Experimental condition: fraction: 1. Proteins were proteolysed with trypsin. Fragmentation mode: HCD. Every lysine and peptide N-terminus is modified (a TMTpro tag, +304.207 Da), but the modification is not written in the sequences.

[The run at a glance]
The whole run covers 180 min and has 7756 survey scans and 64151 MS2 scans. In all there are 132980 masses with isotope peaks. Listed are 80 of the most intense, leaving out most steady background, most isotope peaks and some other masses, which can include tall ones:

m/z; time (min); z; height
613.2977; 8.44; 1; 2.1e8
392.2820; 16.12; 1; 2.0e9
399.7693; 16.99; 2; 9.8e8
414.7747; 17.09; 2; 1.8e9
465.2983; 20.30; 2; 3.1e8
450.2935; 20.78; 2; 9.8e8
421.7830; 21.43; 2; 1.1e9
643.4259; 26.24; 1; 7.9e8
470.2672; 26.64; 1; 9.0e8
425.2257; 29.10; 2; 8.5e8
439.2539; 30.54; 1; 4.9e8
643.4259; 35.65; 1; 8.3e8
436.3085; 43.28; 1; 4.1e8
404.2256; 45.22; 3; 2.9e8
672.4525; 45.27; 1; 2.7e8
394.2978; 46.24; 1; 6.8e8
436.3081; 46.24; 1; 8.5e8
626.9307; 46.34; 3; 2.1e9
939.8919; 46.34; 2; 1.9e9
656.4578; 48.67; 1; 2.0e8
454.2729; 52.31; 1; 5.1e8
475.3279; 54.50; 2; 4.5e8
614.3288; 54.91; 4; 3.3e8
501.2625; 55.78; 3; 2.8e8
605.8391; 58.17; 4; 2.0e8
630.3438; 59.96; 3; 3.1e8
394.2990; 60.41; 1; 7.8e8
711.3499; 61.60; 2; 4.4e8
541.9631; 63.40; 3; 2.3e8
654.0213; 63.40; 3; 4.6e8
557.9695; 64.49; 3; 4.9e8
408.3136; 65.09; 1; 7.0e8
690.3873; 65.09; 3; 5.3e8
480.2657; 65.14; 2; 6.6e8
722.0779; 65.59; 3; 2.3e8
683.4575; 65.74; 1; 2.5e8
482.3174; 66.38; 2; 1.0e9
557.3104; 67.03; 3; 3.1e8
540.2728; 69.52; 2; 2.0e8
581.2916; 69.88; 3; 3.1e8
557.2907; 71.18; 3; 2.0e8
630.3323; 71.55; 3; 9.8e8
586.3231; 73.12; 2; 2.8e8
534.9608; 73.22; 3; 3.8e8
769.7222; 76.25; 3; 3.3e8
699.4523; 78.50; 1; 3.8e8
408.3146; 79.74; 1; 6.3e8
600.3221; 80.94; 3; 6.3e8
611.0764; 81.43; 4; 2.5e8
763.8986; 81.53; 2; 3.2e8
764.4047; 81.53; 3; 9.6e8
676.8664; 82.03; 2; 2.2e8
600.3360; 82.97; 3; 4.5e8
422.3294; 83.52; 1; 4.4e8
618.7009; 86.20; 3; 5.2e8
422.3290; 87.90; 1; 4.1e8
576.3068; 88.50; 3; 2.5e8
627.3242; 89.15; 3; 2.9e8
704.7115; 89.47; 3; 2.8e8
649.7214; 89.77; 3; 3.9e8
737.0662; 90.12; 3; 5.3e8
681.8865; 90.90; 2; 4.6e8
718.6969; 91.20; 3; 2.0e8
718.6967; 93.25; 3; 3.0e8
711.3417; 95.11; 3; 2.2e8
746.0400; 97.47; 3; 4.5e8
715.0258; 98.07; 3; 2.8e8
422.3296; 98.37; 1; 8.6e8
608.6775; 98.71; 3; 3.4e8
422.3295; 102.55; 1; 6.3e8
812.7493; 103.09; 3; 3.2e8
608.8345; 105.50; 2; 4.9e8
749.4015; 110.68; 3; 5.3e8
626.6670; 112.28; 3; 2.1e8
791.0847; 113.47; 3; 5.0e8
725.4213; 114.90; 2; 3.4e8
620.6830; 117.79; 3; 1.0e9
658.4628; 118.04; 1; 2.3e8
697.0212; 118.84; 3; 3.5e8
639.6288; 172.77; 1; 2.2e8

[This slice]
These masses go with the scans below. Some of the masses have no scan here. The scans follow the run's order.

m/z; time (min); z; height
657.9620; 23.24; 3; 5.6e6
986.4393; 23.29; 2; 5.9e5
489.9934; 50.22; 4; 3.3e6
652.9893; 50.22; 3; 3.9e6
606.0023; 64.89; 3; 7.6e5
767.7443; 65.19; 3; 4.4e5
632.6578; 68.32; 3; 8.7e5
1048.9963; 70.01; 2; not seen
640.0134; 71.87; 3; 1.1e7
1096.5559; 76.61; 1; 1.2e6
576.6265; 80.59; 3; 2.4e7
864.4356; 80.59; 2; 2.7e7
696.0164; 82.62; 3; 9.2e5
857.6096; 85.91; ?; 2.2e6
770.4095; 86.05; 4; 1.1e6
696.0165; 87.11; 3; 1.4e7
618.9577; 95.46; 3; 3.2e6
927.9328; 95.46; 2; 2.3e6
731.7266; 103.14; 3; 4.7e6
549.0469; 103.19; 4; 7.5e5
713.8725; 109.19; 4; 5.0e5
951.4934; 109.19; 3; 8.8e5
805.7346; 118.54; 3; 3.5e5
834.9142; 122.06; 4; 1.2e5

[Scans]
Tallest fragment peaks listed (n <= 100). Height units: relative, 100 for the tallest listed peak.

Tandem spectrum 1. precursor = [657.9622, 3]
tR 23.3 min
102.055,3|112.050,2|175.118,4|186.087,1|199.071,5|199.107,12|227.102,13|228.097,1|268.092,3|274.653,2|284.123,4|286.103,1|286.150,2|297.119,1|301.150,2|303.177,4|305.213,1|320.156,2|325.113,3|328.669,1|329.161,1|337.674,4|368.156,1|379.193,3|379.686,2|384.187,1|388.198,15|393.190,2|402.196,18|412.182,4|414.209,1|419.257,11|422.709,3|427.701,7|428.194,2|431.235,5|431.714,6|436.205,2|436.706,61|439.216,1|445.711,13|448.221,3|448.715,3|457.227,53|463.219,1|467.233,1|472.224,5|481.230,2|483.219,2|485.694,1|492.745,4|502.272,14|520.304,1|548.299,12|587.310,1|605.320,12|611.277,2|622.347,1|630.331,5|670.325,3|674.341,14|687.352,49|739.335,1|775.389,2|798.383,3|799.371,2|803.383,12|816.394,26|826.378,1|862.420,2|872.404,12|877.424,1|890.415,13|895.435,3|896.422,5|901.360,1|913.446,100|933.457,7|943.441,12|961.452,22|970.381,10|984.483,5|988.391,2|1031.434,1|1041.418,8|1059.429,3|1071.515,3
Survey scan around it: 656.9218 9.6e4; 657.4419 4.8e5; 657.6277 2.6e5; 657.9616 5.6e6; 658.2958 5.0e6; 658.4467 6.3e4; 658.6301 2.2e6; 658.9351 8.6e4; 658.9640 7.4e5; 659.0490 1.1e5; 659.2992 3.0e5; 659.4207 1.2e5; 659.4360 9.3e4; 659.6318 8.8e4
Likeliest peptide: NEGS(ph)ESAPEGQAQQR
Est. probability: 99%
Ion assignments:
102.055  Imm-E
175.118  y1
186.087  int(GQ)
199.107  int(PE-28)
227.102  int(PE)
284.123  int(PEG)
286.150  y2-17
303.177  y2
305.213  tag ion
412.182  int(PEGQ)
414.209  y3-17
419.257  b1
431.235  y3
448.221  y8-18^2+
448.715  y8-17^2+
457.227  y8^2+
483.219  int(PEGQA)
492.745  y9^2+
502.272  y4
520.304  a2
548.299  b2
587.310  b3-18
605.320  b3
611.277  int(PEGQAQ)
630.331  y5
670.325  y6-17
674.341  b4-98
687.352  y6
798.383  y7-18
799.371  y7-17
803.383  b5-98
816.394  y7
890.415  b6-98
895.435  y8-18
896.422  y8-17
901.360  b5
913.446  y8
961.452  b7-98
970.381  b6-18
984.483  y9
988.391  b6
1031.434  a7
1041.418  b7-18
1059.429  b7
1071.515  y10

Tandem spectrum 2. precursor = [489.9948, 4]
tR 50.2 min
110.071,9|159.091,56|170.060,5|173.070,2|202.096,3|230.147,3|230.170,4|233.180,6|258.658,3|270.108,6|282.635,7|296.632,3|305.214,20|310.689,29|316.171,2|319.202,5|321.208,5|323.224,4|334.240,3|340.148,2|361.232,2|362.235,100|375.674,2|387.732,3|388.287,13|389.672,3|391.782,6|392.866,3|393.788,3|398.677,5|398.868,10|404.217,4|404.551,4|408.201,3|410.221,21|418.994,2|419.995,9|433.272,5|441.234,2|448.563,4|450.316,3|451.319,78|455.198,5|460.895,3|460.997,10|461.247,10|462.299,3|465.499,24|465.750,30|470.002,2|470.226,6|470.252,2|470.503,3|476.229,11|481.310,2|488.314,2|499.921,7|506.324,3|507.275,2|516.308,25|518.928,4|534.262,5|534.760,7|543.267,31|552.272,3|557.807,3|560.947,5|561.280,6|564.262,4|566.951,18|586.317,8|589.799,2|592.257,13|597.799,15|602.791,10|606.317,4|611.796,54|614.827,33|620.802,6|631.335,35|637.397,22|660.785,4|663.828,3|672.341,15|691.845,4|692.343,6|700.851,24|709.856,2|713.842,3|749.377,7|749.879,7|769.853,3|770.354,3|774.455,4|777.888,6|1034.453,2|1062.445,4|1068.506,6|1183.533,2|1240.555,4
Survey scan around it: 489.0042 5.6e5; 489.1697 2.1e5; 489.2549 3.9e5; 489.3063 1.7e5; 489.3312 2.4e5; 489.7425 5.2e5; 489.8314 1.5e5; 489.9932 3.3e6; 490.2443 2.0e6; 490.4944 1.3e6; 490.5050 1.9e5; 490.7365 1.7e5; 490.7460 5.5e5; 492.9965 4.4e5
Likeliest peptide: GPGDGGS(ph)RDHWK
Est. probability: 98%
Ion assignments:
110.071  Imm-H
159.091  Imm-W
270.108  int(PGD)
305.214  tag ion
310.689  y2-17^2+
319.202  y2^2+
334.240  a1
362.235  b1
387.732  y3^2+
451.319  y1
465.499  p-98^4+
465.750  p-98^4+ isotope
488.314  a3
516.308  b3
543.267  b9-98^2+
557.807  y6-98^2+
586.317  y7-98^2+
592.257  b9^2+
611.796  b10-98^2+
614.827  y8-98^2+
631.335  b4
637.397  y2
660.785  b10^2+
672.341  y9-98^2+
700.851  y10-98^2+
749.377  y11-98^2+
749.879  y11-98^2+ isotope
774.455  y3

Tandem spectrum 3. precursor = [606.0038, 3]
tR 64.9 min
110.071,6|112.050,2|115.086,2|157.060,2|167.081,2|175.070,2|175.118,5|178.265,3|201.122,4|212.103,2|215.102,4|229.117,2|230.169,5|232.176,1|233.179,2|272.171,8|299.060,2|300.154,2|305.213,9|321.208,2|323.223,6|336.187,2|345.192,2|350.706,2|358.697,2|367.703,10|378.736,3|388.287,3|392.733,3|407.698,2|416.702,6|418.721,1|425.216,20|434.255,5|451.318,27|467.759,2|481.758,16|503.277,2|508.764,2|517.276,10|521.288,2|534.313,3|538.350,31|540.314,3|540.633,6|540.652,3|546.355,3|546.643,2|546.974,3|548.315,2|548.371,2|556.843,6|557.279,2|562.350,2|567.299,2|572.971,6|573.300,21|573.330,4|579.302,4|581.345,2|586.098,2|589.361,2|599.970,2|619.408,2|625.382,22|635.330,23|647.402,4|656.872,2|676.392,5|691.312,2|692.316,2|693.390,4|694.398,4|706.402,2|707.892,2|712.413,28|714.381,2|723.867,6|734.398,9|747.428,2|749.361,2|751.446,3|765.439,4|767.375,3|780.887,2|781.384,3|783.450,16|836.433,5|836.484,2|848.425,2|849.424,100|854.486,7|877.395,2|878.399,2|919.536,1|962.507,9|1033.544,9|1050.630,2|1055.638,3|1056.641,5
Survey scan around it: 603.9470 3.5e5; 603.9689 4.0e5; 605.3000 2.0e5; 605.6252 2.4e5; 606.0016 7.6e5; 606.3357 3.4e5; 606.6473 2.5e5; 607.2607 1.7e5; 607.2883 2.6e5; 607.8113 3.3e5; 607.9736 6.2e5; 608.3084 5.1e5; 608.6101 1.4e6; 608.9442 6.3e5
Likeliest peptide: ESNVDIAASSSK
Est. probability: 99%
Ion assignments:
157.060  int(SS-18)
175.070  int(SS)
201.122  int(DI-28)
215.102  int(VD)
229.117  int(DI)
300.154  int(DIA)
305.213  tag ion
434.255  b1
451.318  y1
503.277  b2-18
521.288  b2
538.350  y2
625.382  y3
635.330  b3
694.398  y4-18
706.402  a4
712.413  y4
734.398  b4
765.439  y5-18
783.450  y5
836.484  y6-18
849.424  b5
854.486  y6
962.507  b6
1033.544  b7

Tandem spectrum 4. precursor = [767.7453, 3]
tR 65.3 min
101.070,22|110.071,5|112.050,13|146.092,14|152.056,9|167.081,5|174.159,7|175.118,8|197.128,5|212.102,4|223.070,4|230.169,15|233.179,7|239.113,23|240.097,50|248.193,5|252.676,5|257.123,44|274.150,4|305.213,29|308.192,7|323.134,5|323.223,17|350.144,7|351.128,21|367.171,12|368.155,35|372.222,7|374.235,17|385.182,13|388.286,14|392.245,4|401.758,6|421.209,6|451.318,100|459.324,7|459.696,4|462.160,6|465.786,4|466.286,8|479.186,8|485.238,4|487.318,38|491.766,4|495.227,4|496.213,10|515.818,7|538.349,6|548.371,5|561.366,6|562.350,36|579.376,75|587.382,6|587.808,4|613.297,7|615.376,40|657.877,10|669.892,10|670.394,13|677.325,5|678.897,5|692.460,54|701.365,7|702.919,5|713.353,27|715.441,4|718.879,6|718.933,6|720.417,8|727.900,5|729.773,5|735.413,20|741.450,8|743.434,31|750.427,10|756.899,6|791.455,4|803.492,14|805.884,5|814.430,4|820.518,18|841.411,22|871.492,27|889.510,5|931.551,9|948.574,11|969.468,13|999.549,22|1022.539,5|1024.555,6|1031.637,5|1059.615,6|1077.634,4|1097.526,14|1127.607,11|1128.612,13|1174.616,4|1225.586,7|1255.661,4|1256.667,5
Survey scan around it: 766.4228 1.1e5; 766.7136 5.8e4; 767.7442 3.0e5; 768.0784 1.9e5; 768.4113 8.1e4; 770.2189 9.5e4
Likeliest peptide: S(ph)LQQQQQQQQLQK
Est. probability: 95%
Ion assignments:
101.070  Imm-Q
257.123  int(QQ)
305.213  tag ion
385.182  int(QQQ)
451.318  y1
487.318  b2-98
561.366  y2-18
562.350  y2-17
579.376  y2
615.376  b3-98
692.460  y3
713.353  b3
743.434  b4-98
803.492  y4-17
820.518  y4
841.411  b4
871.492  b5-98
931.551  y5-17
948.574  y5
969.468  b5
999.549  b6-98
1059.615  y6-17
1097.526  b6
1127.607  b7-98
1128.612  b7-98 isotope
1225.586  b7
1255.661  b8-98
1256.667  b8-98 isotope

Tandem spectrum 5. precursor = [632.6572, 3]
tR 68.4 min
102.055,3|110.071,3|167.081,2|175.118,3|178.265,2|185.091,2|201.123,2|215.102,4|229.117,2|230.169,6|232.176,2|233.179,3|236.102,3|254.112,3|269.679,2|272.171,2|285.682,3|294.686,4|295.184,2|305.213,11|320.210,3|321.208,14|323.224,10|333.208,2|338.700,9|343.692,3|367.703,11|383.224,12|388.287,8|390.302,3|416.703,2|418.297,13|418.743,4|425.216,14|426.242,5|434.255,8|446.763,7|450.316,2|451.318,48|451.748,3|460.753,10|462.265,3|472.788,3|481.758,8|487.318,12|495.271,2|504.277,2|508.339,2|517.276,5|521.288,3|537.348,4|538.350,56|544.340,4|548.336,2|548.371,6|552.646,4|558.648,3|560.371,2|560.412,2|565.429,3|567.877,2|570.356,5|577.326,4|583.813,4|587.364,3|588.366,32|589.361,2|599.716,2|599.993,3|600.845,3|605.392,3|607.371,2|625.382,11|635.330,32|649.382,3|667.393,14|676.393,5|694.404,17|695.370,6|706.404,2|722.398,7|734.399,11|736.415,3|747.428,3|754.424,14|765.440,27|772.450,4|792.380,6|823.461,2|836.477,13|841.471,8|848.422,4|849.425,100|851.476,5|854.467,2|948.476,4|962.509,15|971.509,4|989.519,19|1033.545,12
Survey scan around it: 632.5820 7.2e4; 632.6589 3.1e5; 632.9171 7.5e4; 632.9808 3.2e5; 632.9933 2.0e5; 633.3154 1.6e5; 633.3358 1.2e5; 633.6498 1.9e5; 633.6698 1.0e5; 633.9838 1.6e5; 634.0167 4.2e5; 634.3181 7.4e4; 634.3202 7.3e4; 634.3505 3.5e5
Compared with scan 3, this peptide measures about 79.96 Da heavier. Shared peaks include scan 3's b3, b4, b5, b6, b7, y1, y2 and y3. Shifted by that mass: scan 3's y4 to 792.380.
Likeliest peptide: ESNVDIAAS(ph)SSK
Est. probability: 98%
Ion assignments:
102.055  Imm-E
201.123  int(DI-28)
215.102  int(VD)
229.117  int(DI)
269.679  y2^2+
305.213  tag ion
383.224  y5-98^2+
418.743  y6-98^2+
434.255  b1
451.318  y1
521.288  b2
538.350  y2
599.993  p-98^3+
607.371  y3-18
625.382  y3
635.330  b3
694.404  y4-98
706.404  a4
734.399  b4
765.440  y5-98
792.380  y4
836.477  y6-98
849.425  b5
948.476  p^2+
962.509  b6
1033.545  b7

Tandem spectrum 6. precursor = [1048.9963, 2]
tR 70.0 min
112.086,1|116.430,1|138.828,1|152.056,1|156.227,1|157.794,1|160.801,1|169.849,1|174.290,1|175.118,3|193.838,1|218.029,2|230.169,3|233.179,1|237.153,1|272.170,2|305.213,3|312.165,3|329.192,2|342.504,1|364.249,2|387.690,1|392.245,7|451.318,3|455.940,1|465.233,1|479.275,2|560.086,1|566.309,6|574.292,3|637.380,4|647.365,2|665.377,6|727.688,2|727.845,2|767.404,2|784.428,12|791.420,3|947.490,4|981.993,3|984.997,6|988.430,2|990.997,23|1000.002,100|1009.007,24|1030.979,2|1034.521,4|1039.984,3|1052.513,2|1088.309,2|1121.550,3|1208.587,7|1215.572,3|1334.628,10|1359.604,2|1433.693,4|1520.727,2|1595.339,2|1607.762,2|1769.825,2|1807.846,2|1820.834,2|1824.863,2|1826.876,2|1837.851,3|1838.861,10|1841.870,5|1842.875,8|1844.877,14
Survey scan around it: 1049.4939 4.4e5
Likeliest peptide: SSSVGS(ph)SSSYPISSAGPR
Est. probability: 98%
Ion assignments:
112.086  Imm-R-17
175.118  y1
272.170  y2
305.213  tag ion
312.165  y3-17
329.192  y3
364.249  a1
392.245  b1
479.275  b2
566.309  b3
574.292  y6
637.380  a4
647.365  b4-18
665.377  b4
767.404  y8-17
784.428  y8
791.420  b6-98
947.490  y9
1000.002  p-98^2+
1034.521  y10
1039.984  p-18^2+
1052.513  b9-98
1121.550  y11
1208.587  y12
1215.572  b10-98
1334.628  y14-98
1433.693  y15-98
1520.727  y16-98
1607.762  y17-98

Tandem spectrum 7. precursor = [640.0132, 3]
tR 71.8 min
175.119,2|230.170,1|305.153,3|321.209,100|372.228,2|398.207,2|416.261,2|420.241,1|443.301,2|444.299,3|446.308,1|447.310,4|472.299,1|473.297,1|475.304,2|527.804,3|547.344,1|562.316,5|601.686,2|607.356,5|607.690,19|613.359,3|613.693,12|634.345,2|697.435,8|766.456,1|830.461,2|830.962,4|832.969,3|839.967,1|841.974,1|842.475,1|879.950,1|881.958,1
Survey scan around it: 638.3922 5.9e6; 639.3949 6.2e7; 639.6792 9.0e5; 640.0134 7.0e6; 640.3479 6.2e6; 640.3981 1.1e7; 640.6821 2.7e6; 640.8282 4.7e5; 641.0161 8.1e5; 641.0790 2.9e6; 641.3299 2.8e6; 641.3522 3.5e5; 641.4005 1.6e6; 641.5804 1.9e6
Likeliest peptide: DKSDS(ph)PAIQLR
Est. probability: 80%
Ion assignments:
175.119  y1
416.261  y3
420.241  b1
527.804  b4^2+
562.316  b5-98^2+
607.356  p-98^3+
697.435  y6
766.456  y7-98

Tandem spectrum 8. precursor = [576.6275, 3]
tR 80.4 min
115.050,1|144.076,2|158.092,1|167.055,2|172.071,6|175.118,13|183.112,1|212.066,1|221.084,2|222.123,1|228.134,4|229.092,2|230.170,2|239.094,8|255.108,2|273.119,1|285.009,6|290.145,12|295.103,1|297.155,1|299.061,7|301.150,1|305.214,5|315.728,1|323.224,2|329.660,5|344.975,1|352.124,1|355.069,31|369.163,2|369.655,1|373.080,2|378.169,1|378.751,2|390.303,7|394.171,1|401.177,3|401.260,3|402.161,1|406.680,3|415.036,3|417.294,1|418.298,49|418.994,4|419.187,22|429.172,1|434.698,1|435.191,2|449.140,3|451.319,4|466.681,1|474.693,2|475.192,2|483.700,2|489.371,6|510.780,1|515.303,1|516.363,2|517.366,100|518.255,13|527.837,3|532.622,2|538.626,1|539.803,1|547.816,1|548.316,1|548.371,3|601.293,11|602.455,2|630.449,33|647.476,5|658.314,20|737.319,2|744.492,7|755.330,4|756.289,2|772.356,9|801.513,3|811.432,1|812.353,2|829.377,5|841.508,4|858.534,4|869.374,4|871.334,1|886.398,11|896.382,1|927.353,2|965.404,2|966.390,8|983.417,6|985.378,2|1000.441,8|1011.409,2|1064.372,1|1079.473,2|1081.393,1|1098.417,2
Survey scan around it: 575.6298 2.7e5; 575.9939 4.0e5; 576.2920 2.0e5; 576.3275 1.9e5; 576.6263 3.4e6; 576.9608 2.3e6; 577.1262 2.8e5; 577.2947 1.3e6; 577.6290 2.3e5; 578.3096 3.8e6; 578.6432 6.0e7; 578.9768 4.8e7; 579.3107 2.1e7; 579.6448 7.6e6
Likeliest peptide: LVINGGNGT(ph)VEDR
Est. probability: 99%
Ion assignments:
115.050  int(GG)
144.076  int(NG-28)
158.092  y1-17
172.071  int(NG)
175.118  y1
228.134  int(IN)
229.092  int(NGG)
273.119  y2-17
290.145  y2
301.150  y5-98^2+
305.214  tag ion
329.660  y6-98^2+
390.303  a1
401.177  y3-18
402.161  y3-17
418.298  b1
419.187  y3
489.371  a2
517.366  b2
518.255  y4
601.293  y5-98
602.455  a3
630.449  b3
658.314  y6-98
744.492  b4
756.289  y6
772.356  y7-98
801.513  b5
829.377  y8-98
841.508  b6-17
858.534  b6
886.398  y9-98
927.353  y8
1000.441  y10-98
1081.393  y10-17
1098.417  y10

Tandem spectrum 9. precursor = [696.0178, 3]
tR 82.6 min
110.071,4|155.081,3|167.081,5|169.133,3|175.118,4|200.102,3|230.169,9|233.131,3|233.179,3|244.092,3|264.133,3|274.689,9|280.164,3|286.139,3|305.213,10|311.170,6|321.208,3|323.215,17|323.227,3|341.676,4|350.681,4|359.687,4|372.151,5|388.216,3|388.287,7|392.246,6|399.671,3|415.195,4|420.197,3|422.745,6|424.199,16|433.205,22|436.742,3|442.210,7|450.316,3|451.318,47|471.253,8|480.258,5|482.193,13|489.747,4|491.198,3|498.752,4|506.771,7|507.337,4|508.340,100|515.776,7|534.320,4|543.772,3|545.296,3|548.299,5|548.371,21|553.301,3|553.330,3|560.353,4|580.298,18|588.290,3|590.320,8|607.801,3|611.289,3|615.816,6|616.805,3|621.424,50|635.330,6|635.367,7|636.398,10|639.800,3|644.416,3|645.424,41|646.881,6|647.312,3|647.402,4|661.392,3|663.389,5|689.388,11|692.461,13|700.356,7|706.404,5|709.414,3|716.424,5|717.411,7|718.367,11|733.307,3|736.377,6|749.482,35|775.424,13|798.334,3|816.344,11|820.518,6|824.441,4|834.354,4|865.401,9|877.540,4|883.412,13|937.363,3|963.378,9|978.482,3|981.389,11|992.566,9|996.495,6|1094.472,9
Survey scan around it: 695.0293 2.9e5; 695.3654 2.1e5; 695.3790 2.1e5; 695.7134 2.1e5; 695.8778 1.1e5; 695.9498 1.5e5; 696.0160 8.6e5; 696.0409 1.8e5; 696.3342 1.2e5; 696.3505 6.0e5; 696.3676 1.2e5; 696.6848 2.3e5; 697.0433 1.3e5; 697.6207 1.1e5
Likeliest peptide: SSS(ph)STM(ox)LDGAGALGK
Est. probability: 45%
Also possible: SS(ph)SSTM(ox)LDGAGALGK (45%); SSSS(ph)TM(ox)LDGAGALGK (5%)
Ion assignments for the leading candidate:
200.102  int(AGA)
244.092  int(DGA)
286.139  int(LDG)
305.213  tag ion
392.246  b1
451.318  y1
508.340  y2
548.299  b3-98
553.330  y9^2+
621.424  y3
635.330  b4-98
692.461  y4
733.307  b4
736.377  b5-98
749.482  y5
816.344  b5-18
820.518  y6
834.354  b5
877.540  y7
883.412  b6-98
963.378  b6-18
981.389  b6
992.566  y8
996.495  b7-98
1094.472  b7

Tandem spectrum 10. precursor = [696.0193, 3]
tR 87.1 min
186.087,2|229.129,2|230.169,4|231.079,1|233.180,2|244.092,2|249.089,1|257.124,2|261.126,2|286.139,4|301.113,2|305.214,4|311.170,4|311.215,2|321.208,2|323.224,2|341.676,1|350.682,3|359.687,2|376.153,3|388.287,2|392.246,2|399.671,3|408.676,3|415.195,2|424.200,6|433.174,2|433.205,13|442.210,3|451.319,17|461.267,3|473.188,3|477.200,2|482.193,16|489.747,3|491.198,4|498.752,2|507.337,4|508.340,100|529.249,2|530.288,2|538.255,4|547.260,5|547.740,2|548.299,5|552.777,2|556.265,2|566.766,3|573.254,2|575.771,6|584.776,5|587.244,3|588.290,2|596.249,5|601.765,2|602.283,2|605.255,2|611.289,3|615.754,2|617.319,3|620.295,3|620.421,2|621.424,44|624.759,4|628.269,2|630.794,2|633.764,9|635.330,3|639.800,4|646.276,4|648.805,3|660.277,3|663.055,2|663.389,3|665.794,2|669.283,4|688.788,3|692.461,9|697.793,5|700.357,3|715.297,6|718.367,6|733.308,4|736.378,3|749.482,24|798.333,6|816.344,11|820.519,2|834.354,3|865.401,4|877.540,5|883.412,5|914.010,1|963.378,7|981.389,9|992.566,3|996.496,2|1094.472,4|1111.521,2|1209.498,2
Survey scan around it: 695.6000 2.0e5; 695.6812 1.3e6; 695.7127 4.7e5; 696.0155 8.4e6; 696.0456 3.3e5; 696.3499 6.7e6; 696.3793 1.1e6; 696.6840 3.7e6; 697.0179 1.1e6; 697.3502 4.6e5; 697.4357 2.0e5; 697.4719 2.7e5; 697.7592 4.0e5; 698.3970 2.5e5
Likeliest peptide: SS(ph)SSTM(ox)LDGAGALGK
Est. probability: 80%
Also possible: S(ph)SSSTM(ox)LDGAGALGK (10%); SSS(ph)STM(ox)LDGAGALGK (10%)
Ion assignments for the leading candidate:
186.087  int(GAG)
231.079  int(TM(ox)-18)
244.092  int(DGA)
249.089  int(TM(ox))
257.124  int(GAGA)
261.126  int(M(ox)L)
286.139  int(LDG)
301.113  int(DGAG)
305.214  tag ion
311.215  y3^2+
376.153  int(M(ox)LD)
392.246  b1
433.174  int(M(ox)LDG)
451.319  y1
461.267  b2-98
477.200  int(TM(ox)LD)
508.340  y2
548.299  b3-98
621.424  y3
628.269  b3-18
635.330  b4-98
646.276  b3
692.461  y4
715.297  b4-18
733.308  b4
736.378  b5-98
749.482  y5
816.344  b5-18
820.519  y6
834.354  b5
877.540  y7
883.412  b6-98
963.378  b6-18
981.389  b6
992.566  y8
996.496  b7-98
1094.472  b7
1111.521  b8-98
1209.498  b8

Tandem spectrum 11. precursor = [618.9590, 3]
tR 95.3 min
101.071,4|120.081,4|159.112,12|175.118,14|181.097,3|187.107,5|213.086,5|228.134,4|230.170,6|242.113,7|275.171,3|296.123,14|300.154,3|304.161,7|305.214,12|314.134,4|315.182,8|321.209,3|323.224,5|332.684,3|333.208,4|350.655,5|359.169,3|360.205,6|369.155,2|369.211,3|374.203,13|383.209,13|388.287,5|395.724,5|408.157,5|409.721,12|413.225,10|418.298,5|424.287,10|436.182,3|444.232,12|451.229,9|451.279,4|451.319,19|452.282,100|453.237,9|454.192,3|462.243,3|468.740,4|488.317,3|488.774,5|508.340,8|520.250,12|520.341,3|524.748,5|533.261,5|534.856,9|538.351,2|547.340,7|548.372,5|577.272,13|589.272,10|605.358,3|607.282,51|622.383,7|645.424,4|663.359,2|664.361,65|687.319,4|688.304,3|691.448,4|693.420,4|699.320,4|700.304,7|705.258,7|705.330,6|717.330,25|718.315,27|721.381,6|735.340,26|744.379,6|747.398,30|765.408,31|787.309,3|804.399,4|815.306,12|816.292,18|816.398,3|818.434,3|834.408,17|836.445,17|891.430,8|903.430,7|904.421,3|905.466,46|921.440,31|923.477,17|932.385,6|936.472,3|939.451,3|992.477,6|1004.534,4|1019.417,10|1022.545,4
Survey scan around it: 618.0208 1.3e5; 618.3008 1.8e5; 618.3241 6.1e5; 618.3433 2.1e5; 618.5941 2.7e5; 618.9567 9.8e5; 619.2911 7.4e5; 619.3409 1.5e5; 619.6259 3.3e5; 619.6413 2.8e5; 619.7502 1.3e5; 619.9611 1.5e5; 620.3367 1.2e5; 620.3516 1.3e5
Likeliest peptide: FPDTASVQSS(ph)FER
Est. probability: 98%
Ion assignments:
101.071  Imm-Q
120.081  Imm-F
159.112  int(SV-28)
175.118  y1
187.107  int(SV)
213.086  int(PD)
228.134  int(VQ)
296.123  int(PDT-18)
304.161  y2
305.214  tag ion
314.134  int(PDT)
408.157  y6-18^2+
424.287  a1
436.182  y11^3+
451.229  y3
452.282  b1
520.250  y4-98
607.282  y5-98
664.361  b3
705.258  y5
735.340  y6-98
747.398  b4-18
765.408  b4
815.306  y6-18
816.292  y6-17
818.434  b5-18
834.408  y7-98
836.445  b5
905.466  b6-18
921.440  y8-98
923.477  b6
932.385  y7
992.477  y9-98
1004.534  b7-18
1019.417  y8
1022.545  b7

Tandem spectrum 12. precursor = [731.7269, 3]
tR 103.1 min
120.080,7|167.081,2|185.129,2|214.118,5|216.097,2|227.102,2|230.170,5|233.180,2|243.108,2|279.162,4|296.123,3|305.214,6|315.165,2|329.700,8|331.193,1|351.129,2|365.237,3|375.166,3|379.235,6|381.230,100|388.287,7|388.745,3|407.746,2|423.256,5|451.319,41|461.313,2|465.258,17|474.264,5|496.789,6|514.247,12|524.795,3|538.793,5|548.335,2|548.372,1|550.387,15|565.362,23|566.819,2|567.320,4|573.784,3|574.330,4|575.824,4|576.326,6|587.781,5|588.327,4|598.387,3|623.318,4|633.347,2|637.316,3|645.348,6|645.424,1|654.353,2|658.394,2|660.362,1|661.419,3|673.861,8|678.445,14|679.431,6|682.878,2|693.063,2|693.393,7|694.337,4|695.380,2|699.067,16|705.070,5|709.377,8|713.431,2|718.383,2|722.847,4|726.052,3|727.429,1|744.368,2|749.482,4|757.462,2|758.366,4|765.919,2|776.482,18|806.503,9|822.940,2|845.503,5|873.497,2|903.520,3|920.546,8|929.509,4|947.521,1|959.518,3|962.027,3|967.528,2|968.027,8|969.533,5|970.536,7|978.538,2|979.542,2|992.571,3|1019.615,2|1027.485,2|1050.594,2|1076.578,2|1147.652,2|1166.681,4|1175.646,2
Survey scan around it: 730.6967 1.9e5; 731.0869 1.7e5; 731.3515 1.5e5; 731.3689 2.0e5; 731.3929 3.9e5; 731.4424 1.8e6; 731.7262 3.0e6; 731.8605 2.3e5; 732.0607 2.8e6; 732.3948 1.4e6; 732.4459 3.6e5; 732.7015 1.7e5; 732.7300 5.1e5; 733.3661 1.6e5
Likeliest peptide: RQS(ph)VGDFVNGALNK
Est. probability: 95%
Ion assignments:
120.080  Imm-F
185.129  int(AL)
214.118  int(VN)
243.108  int(NGA)
305.214  tag ion
329.700  b3-98^2+
379.235  b4-98^2+
407.746  b5-98^2+
451.319  y1
461.313  b1
465.258  b6-98^2+
514.247  b6^2+
538.793  b7-98^2+
548.335  y2-17
565.362  y2
587.781  b7^2+
588.327  b8-98^2+
637.316  b8^2+
645.348  b9-98^2+
658.394  b3-98
661.419  y3-17
673.861  b10-98^2+
678.445  y3
694.337  b9^2+
699.067  p-98^3+
709.377  b11-98^2+
722.847  b10^2+
726.052  p-17^3+
749.482  y4
757.462  b4-98
758.366  b11^2+
765.919  b12-98^2+
806.503  y5
822.940  b13-98^2+
903.520  y6-17
920.546  y6
929.509  b6-98
1019.615  y7
1027.485  b6
1076.578  b7-98
1166.681  y8
1175.646  b8-98

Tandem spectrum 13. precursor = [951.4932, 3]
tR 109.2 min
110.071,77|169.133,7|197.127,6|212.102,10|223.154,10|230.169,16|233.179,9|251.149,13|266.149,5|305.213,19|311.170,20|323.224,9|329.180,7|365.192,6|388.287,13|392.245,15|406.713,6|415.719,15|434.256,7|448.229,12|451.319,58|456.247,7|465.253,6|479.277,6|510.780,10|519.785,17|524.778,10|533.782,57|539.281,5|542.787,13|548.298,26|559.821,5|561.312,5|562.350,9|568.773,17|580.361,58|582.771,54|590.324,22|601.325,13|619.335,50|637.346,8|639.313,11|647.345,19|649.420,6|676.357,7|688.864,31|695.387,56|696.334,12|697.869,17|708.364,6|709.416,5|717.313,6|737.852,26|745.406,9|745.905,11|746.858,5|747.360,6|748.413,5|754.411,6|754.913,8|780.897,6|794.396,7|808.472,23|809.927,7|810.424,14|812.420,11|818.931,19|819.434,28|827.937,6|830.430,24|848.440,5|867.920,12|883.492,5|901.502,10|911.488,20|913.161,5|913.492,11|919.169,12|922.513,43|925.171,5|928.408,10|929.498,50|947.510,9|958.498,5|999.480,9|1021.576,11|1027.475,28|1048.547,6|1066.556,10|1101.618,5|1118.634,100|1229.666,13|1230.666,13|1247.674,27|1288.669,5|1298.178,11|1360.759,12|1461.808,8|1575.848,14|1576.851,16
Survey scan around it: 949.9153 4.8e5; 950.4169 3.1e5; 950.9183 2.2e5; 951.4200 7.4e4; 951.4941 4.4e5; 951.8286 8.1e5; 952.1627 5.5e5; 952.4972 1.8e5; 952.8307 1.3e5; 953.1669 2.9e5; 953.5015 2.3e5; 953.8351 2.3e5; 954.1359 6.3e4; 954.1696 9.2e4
Likeliest peptide: SSS(ph)APNVHINTIEPVNIDEK
Est. probability: 95%
Ion assignments:
110.071  Imm-H
169.133  int(PV-28)
197.127  int(PV)
212.102  int(PN)
223.154  int(HI-28)
251.149  int(HI)
305.213  tag ion
311.170  int(PNV)
329.180  int(INT)
365.192  int(HIN)
392.245  b1
448.229  int(PNVH)
451.319  y1
479.277  b2
533.782  b8-98^2+
539.281  int(PVNID)
548.298  b3-98
559.821  y7^2+
561.312  int(PNVHI)
562.350  y2-18
580.361  y2
582.771  b8^2+
590.324  b9-98^2+
619.335  b4-98
639.313  b9^2+
647.345  b10-98^2+
695.387  y3
696.334  b10^2+
697.869  b11-98^2+
717.313  b4
737.852  b11-18^2+
746.858  b11^2+
747.360  b11^2+ isotope
754.411  b12-98^2+
754.913  b12-98^2+ isotope
794.396  b12-18^2+
808.472  y4
818.931  b13-98^2+
819.434  b13-98^2+ isotope
830.430  b6-98
867.920  b13^2+
913.492  y13^2+
922.513  y5
928.408  b6
929.498  b7-98
999.480  a7
1021.576  y6
1027.475  b7
1066.556  b8-98
1101.618  y7-17
1118.634  y7
1229.666  y8-18
1230.666  y8-18 isotope
1247.674  y8
1360.759  y9
1461.808  y10
1575.848  y11
1576.851  y11 isotope

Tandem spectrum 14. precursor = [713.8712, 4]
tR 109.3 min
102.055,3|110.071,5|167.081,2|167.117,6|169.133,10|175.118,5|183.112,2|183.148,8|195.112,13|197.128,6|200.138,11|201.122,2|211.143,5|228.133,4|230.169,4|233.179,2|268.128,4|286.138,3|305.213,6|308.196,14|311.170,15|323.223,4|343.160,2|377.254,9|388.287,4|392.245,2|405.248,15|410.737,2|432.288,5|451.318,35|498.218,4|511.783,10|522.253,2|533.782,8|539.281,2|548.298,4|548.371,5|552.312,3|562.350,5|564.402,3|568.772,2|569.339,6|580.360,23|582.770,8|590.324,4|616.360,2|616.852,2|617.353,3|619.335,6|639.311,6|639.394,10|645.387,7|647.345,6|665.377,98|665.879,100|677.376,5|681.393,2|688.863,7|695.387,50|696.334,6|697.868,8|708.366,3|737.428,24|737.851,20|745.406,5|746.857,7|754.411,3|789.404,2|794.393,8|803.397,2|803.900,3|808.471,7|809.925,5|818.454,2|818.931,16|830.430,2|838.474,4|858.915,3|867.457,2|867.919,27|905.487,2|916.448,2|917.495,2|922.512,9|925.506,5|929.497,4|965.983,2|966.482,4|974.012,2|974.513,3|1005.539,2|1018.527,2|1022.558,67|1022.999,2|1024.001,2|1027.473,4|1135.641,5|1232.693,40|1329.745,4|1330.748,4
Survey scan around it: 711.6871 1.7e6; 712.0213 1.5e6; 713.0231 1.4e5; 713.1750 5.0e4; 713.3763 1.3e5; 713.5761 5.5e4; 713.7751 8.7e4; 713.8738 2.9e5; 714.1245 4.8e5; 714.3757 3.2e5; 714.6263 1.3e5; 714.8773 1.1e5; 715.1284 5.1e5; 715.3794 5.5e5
Same neutral mass as scan 13, at another charge and at about the same time. Shared peaks include scan 13's b10^2+, b11^2+, b13^2+, y1, y2, y3, y4 and y5.
Likeliest peptide: SSS(ph)APNVHINTIEPVNIDEK
Est. probability: 60%
Also possible: SS(ph)SAPNVHINTIEPVNIDEK (35%)
Ion assignments for the leading candidate:
102.055  Imm-E
110.071  Imm-H
305.213  tag ion
311.170  int(PNV)
343.160  int(NID)
392.245  b1
451.318  y1
533.782  b8-98^2+
539.281  int(PVNID)
548.298  b3-98
562.350  y2-18
580.360  y2
582.770  b8^2+
590.324  b9-98^2+
619.335  b4-98
639.311  b9^2+
647.345  b10-98^2+
677.376  y3-18
695.387  y3
696.334  b10^2+
697.868  b11-98^2+
737.851  b11-18^2+
746.857  b11^2+
754.411  b12-98^2+
794.393  b12-18^2+
803.397  b12^2+
803.900  b12^2+ isotope
808.471  y4
818.931  b13-98^2+
830.430  b6-98
858.915  b13-18^2+
867.457  b14-98^2+
867.919  b13^2+
905.487  y5-17
916.448  b14^2+
922.512  y5
929.497  b7-98
965.983  b15^2+
966.482  b15^2+ isotope
974.012  b16-98^2+
974.513  b16-98^2+ isotope
1022.999  b16^2+
1027.473  b7

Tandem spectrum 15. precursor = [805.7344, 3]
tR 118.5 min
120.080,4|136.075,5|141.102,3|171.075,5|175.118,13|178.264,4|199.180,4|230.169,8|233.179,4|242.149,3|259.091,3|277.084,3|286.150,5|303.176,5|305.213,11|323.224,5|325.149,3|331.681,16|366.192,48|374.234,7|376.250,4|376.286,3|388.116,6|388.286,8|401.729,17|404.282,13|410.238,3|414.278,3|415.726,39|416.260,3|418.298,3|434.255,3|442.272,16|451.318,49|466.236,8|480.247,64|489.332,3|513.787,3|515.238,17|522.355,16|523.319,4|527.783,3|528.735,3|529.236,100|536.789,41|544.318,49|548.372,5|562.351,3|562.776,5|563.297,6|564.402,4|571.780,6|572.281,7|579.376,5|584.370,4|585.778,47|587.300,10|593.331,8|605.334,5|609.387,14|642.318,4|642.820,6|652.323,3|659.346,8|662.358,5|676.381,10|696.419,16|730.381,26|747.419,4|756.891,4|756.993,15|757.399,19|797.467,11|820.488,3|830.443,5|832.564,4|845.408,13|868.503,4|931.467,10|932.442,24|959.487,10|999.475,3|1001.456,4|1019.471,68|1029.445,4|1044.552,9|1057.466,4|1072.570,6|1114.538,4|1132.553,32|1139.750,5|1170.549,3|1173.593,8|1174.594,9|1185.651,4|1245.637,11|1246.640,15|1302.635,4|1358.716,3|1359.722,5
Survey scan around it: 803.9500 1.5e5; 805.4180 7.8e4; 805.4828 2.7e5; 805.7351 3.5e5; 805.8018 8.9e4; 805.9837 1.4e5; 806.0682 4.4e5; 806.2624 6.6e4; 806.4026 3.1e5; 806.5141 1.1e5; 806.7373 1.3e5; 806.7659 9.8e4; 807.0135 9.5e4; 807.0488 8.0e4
Likeliest peptide: HYGS(ph)VELLISSDADGAIQR
Est. probability: 99%
Ion assignments:
136.075  Imm-Y
175.118  y1
242.149  int(IQ)
286.150  y2-17
303.176  y2
305.213  tag ion
331.681  b3^2+
366.192  b4-98^2+
414.278  a1
415.726  b5-98^2+
416.260  y3
442.272  b1
480.247  b6-98^2+
529.236  b6^2+
536.789  b7-98^2+
544.318  y5
585.778  b7^2+
593.331  b8-98^2+
605.334  b2
642.318  b8^2+
642.820  b8^2+ isotope
659.346  y6
662.358  b3
730.381  y7
830.443  b5-98
845.408  y8
932.442  y9
959.487  b6-98
1001.456  y10-18
1019.471  y10
1057.466  b6
1072.570  b7-98
1114.538  y11-18
1132.553  y11
1170.549  b7
1185.651  b8-98
1245.637  y12
1246.640  y12 isotope
1358.716  y13

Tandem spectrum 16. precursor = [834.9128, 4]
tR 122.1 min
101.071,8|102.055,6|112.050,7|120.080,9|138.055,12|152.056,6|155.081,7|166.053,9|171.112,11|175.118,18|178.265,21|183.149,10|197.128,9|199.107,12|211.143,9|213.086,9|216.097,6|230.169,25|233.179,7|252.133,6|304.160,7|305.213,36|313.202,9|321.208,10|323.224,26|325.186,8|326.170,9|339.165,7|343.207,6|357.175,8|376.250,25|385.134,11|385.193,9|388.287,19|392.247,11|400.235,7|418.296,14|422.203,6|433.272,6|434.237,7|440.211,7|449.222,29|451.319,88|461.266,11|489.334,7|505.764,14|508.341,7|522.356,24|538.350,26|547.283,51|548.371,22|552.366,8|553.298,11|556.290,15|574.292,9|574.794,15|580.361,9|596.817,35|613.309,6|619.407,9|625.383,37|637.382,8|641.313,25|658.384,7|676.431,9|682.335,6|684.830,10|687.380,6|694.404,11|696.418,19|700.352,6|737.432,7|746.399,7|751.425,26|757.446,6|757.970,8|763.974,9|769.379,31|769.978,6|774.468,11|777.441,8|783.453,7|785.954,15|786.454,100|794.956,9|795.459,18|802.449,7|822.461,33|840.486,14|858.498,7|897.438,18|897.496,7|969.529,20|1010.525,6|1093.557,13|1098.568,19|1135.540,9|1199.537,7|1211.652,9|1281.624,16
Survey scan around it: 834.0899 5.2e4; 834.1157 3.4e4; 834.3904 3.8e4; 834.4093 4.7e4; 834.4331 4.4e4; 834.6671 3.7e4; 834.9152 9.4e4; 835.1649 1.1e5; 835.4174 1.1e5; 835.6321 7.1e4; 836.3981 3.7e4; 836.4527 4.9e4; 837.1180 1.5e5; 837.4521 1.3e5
Likeliest peptide: SS(ph)PLQLTVAVSGDTVESPGDDNSASSK
Est. probability: 98%
Ion assignments:
101.071  Imm-Q
102.055  Imm-E
305.213  tag ion
385.134  int(PGDD)
392.247  b1
451.319  y1
461.266  b2-98
538.350  y2
625.383  y3
641.313  y10^2+
684.830  y11^2+
696.418  y4
769.379  b4
783.453  y5
897.438  b5
897.496  y6
1010.525  b6
1093.557  b7-18
1281.624  y10

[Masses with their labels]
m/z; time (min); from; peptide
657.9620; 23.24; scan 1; NEGS(ph)ESAPEGQAQQR
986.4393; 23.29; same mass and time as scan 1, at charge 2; NEGS(ph)ESAPEGQAQQR
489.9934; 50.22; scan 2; GPGDGGS(ph)RDHWK
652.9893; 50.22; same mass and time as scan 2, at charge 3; GPGDGGS(ph)RDHWK
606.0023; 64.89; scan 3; ESNVDIAASSSK
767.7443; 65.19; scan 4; S(ph)LQQQQQQQQLQK
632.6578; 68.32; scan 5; ESNVDIAAS(ph)SSK
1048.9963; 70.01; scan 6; SSSVGS(ph)SSSYPISSAGPR
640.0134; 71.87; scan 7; DKSDS(ph)PAIQLR (uncertain)
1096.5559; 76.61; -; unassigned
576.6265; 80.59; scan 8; LVINGGNGT(ph)VEDR
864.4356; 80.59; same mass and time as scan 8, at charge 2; LVINGGNGT(ph)VEDR
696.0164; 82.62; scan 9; SSS(ph)STM(ox)LDGAGALGK (site uncertain)
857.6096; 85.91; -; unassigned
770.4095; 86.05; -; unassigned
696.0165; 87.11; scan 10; SS(ph)SSTM(ox)LDGAGALGK (site uncertain)
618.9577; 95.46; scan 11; FPDTASVQSS(ph)FER
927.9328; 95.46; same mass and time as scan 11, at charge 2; FPDTASVQSS(ph)FER
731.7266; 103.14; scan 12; RQS(ph)VGDFVNGALNK
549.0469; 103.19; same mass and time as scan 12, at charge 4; RQS(ph)VGDFVNGALNK
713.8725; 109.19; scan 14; SSS(ph)APNVHINTIEPVNIDEK (site uncertain)
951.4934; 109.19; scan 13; SSS(ph)APNVHINTIEPVNIDEK
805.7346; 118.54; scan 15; HYGS(ph)VELLISSDADGAIQR
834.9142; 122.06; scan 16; SS(ph)PLQLTVAVSGDTVESPGDDNSASSK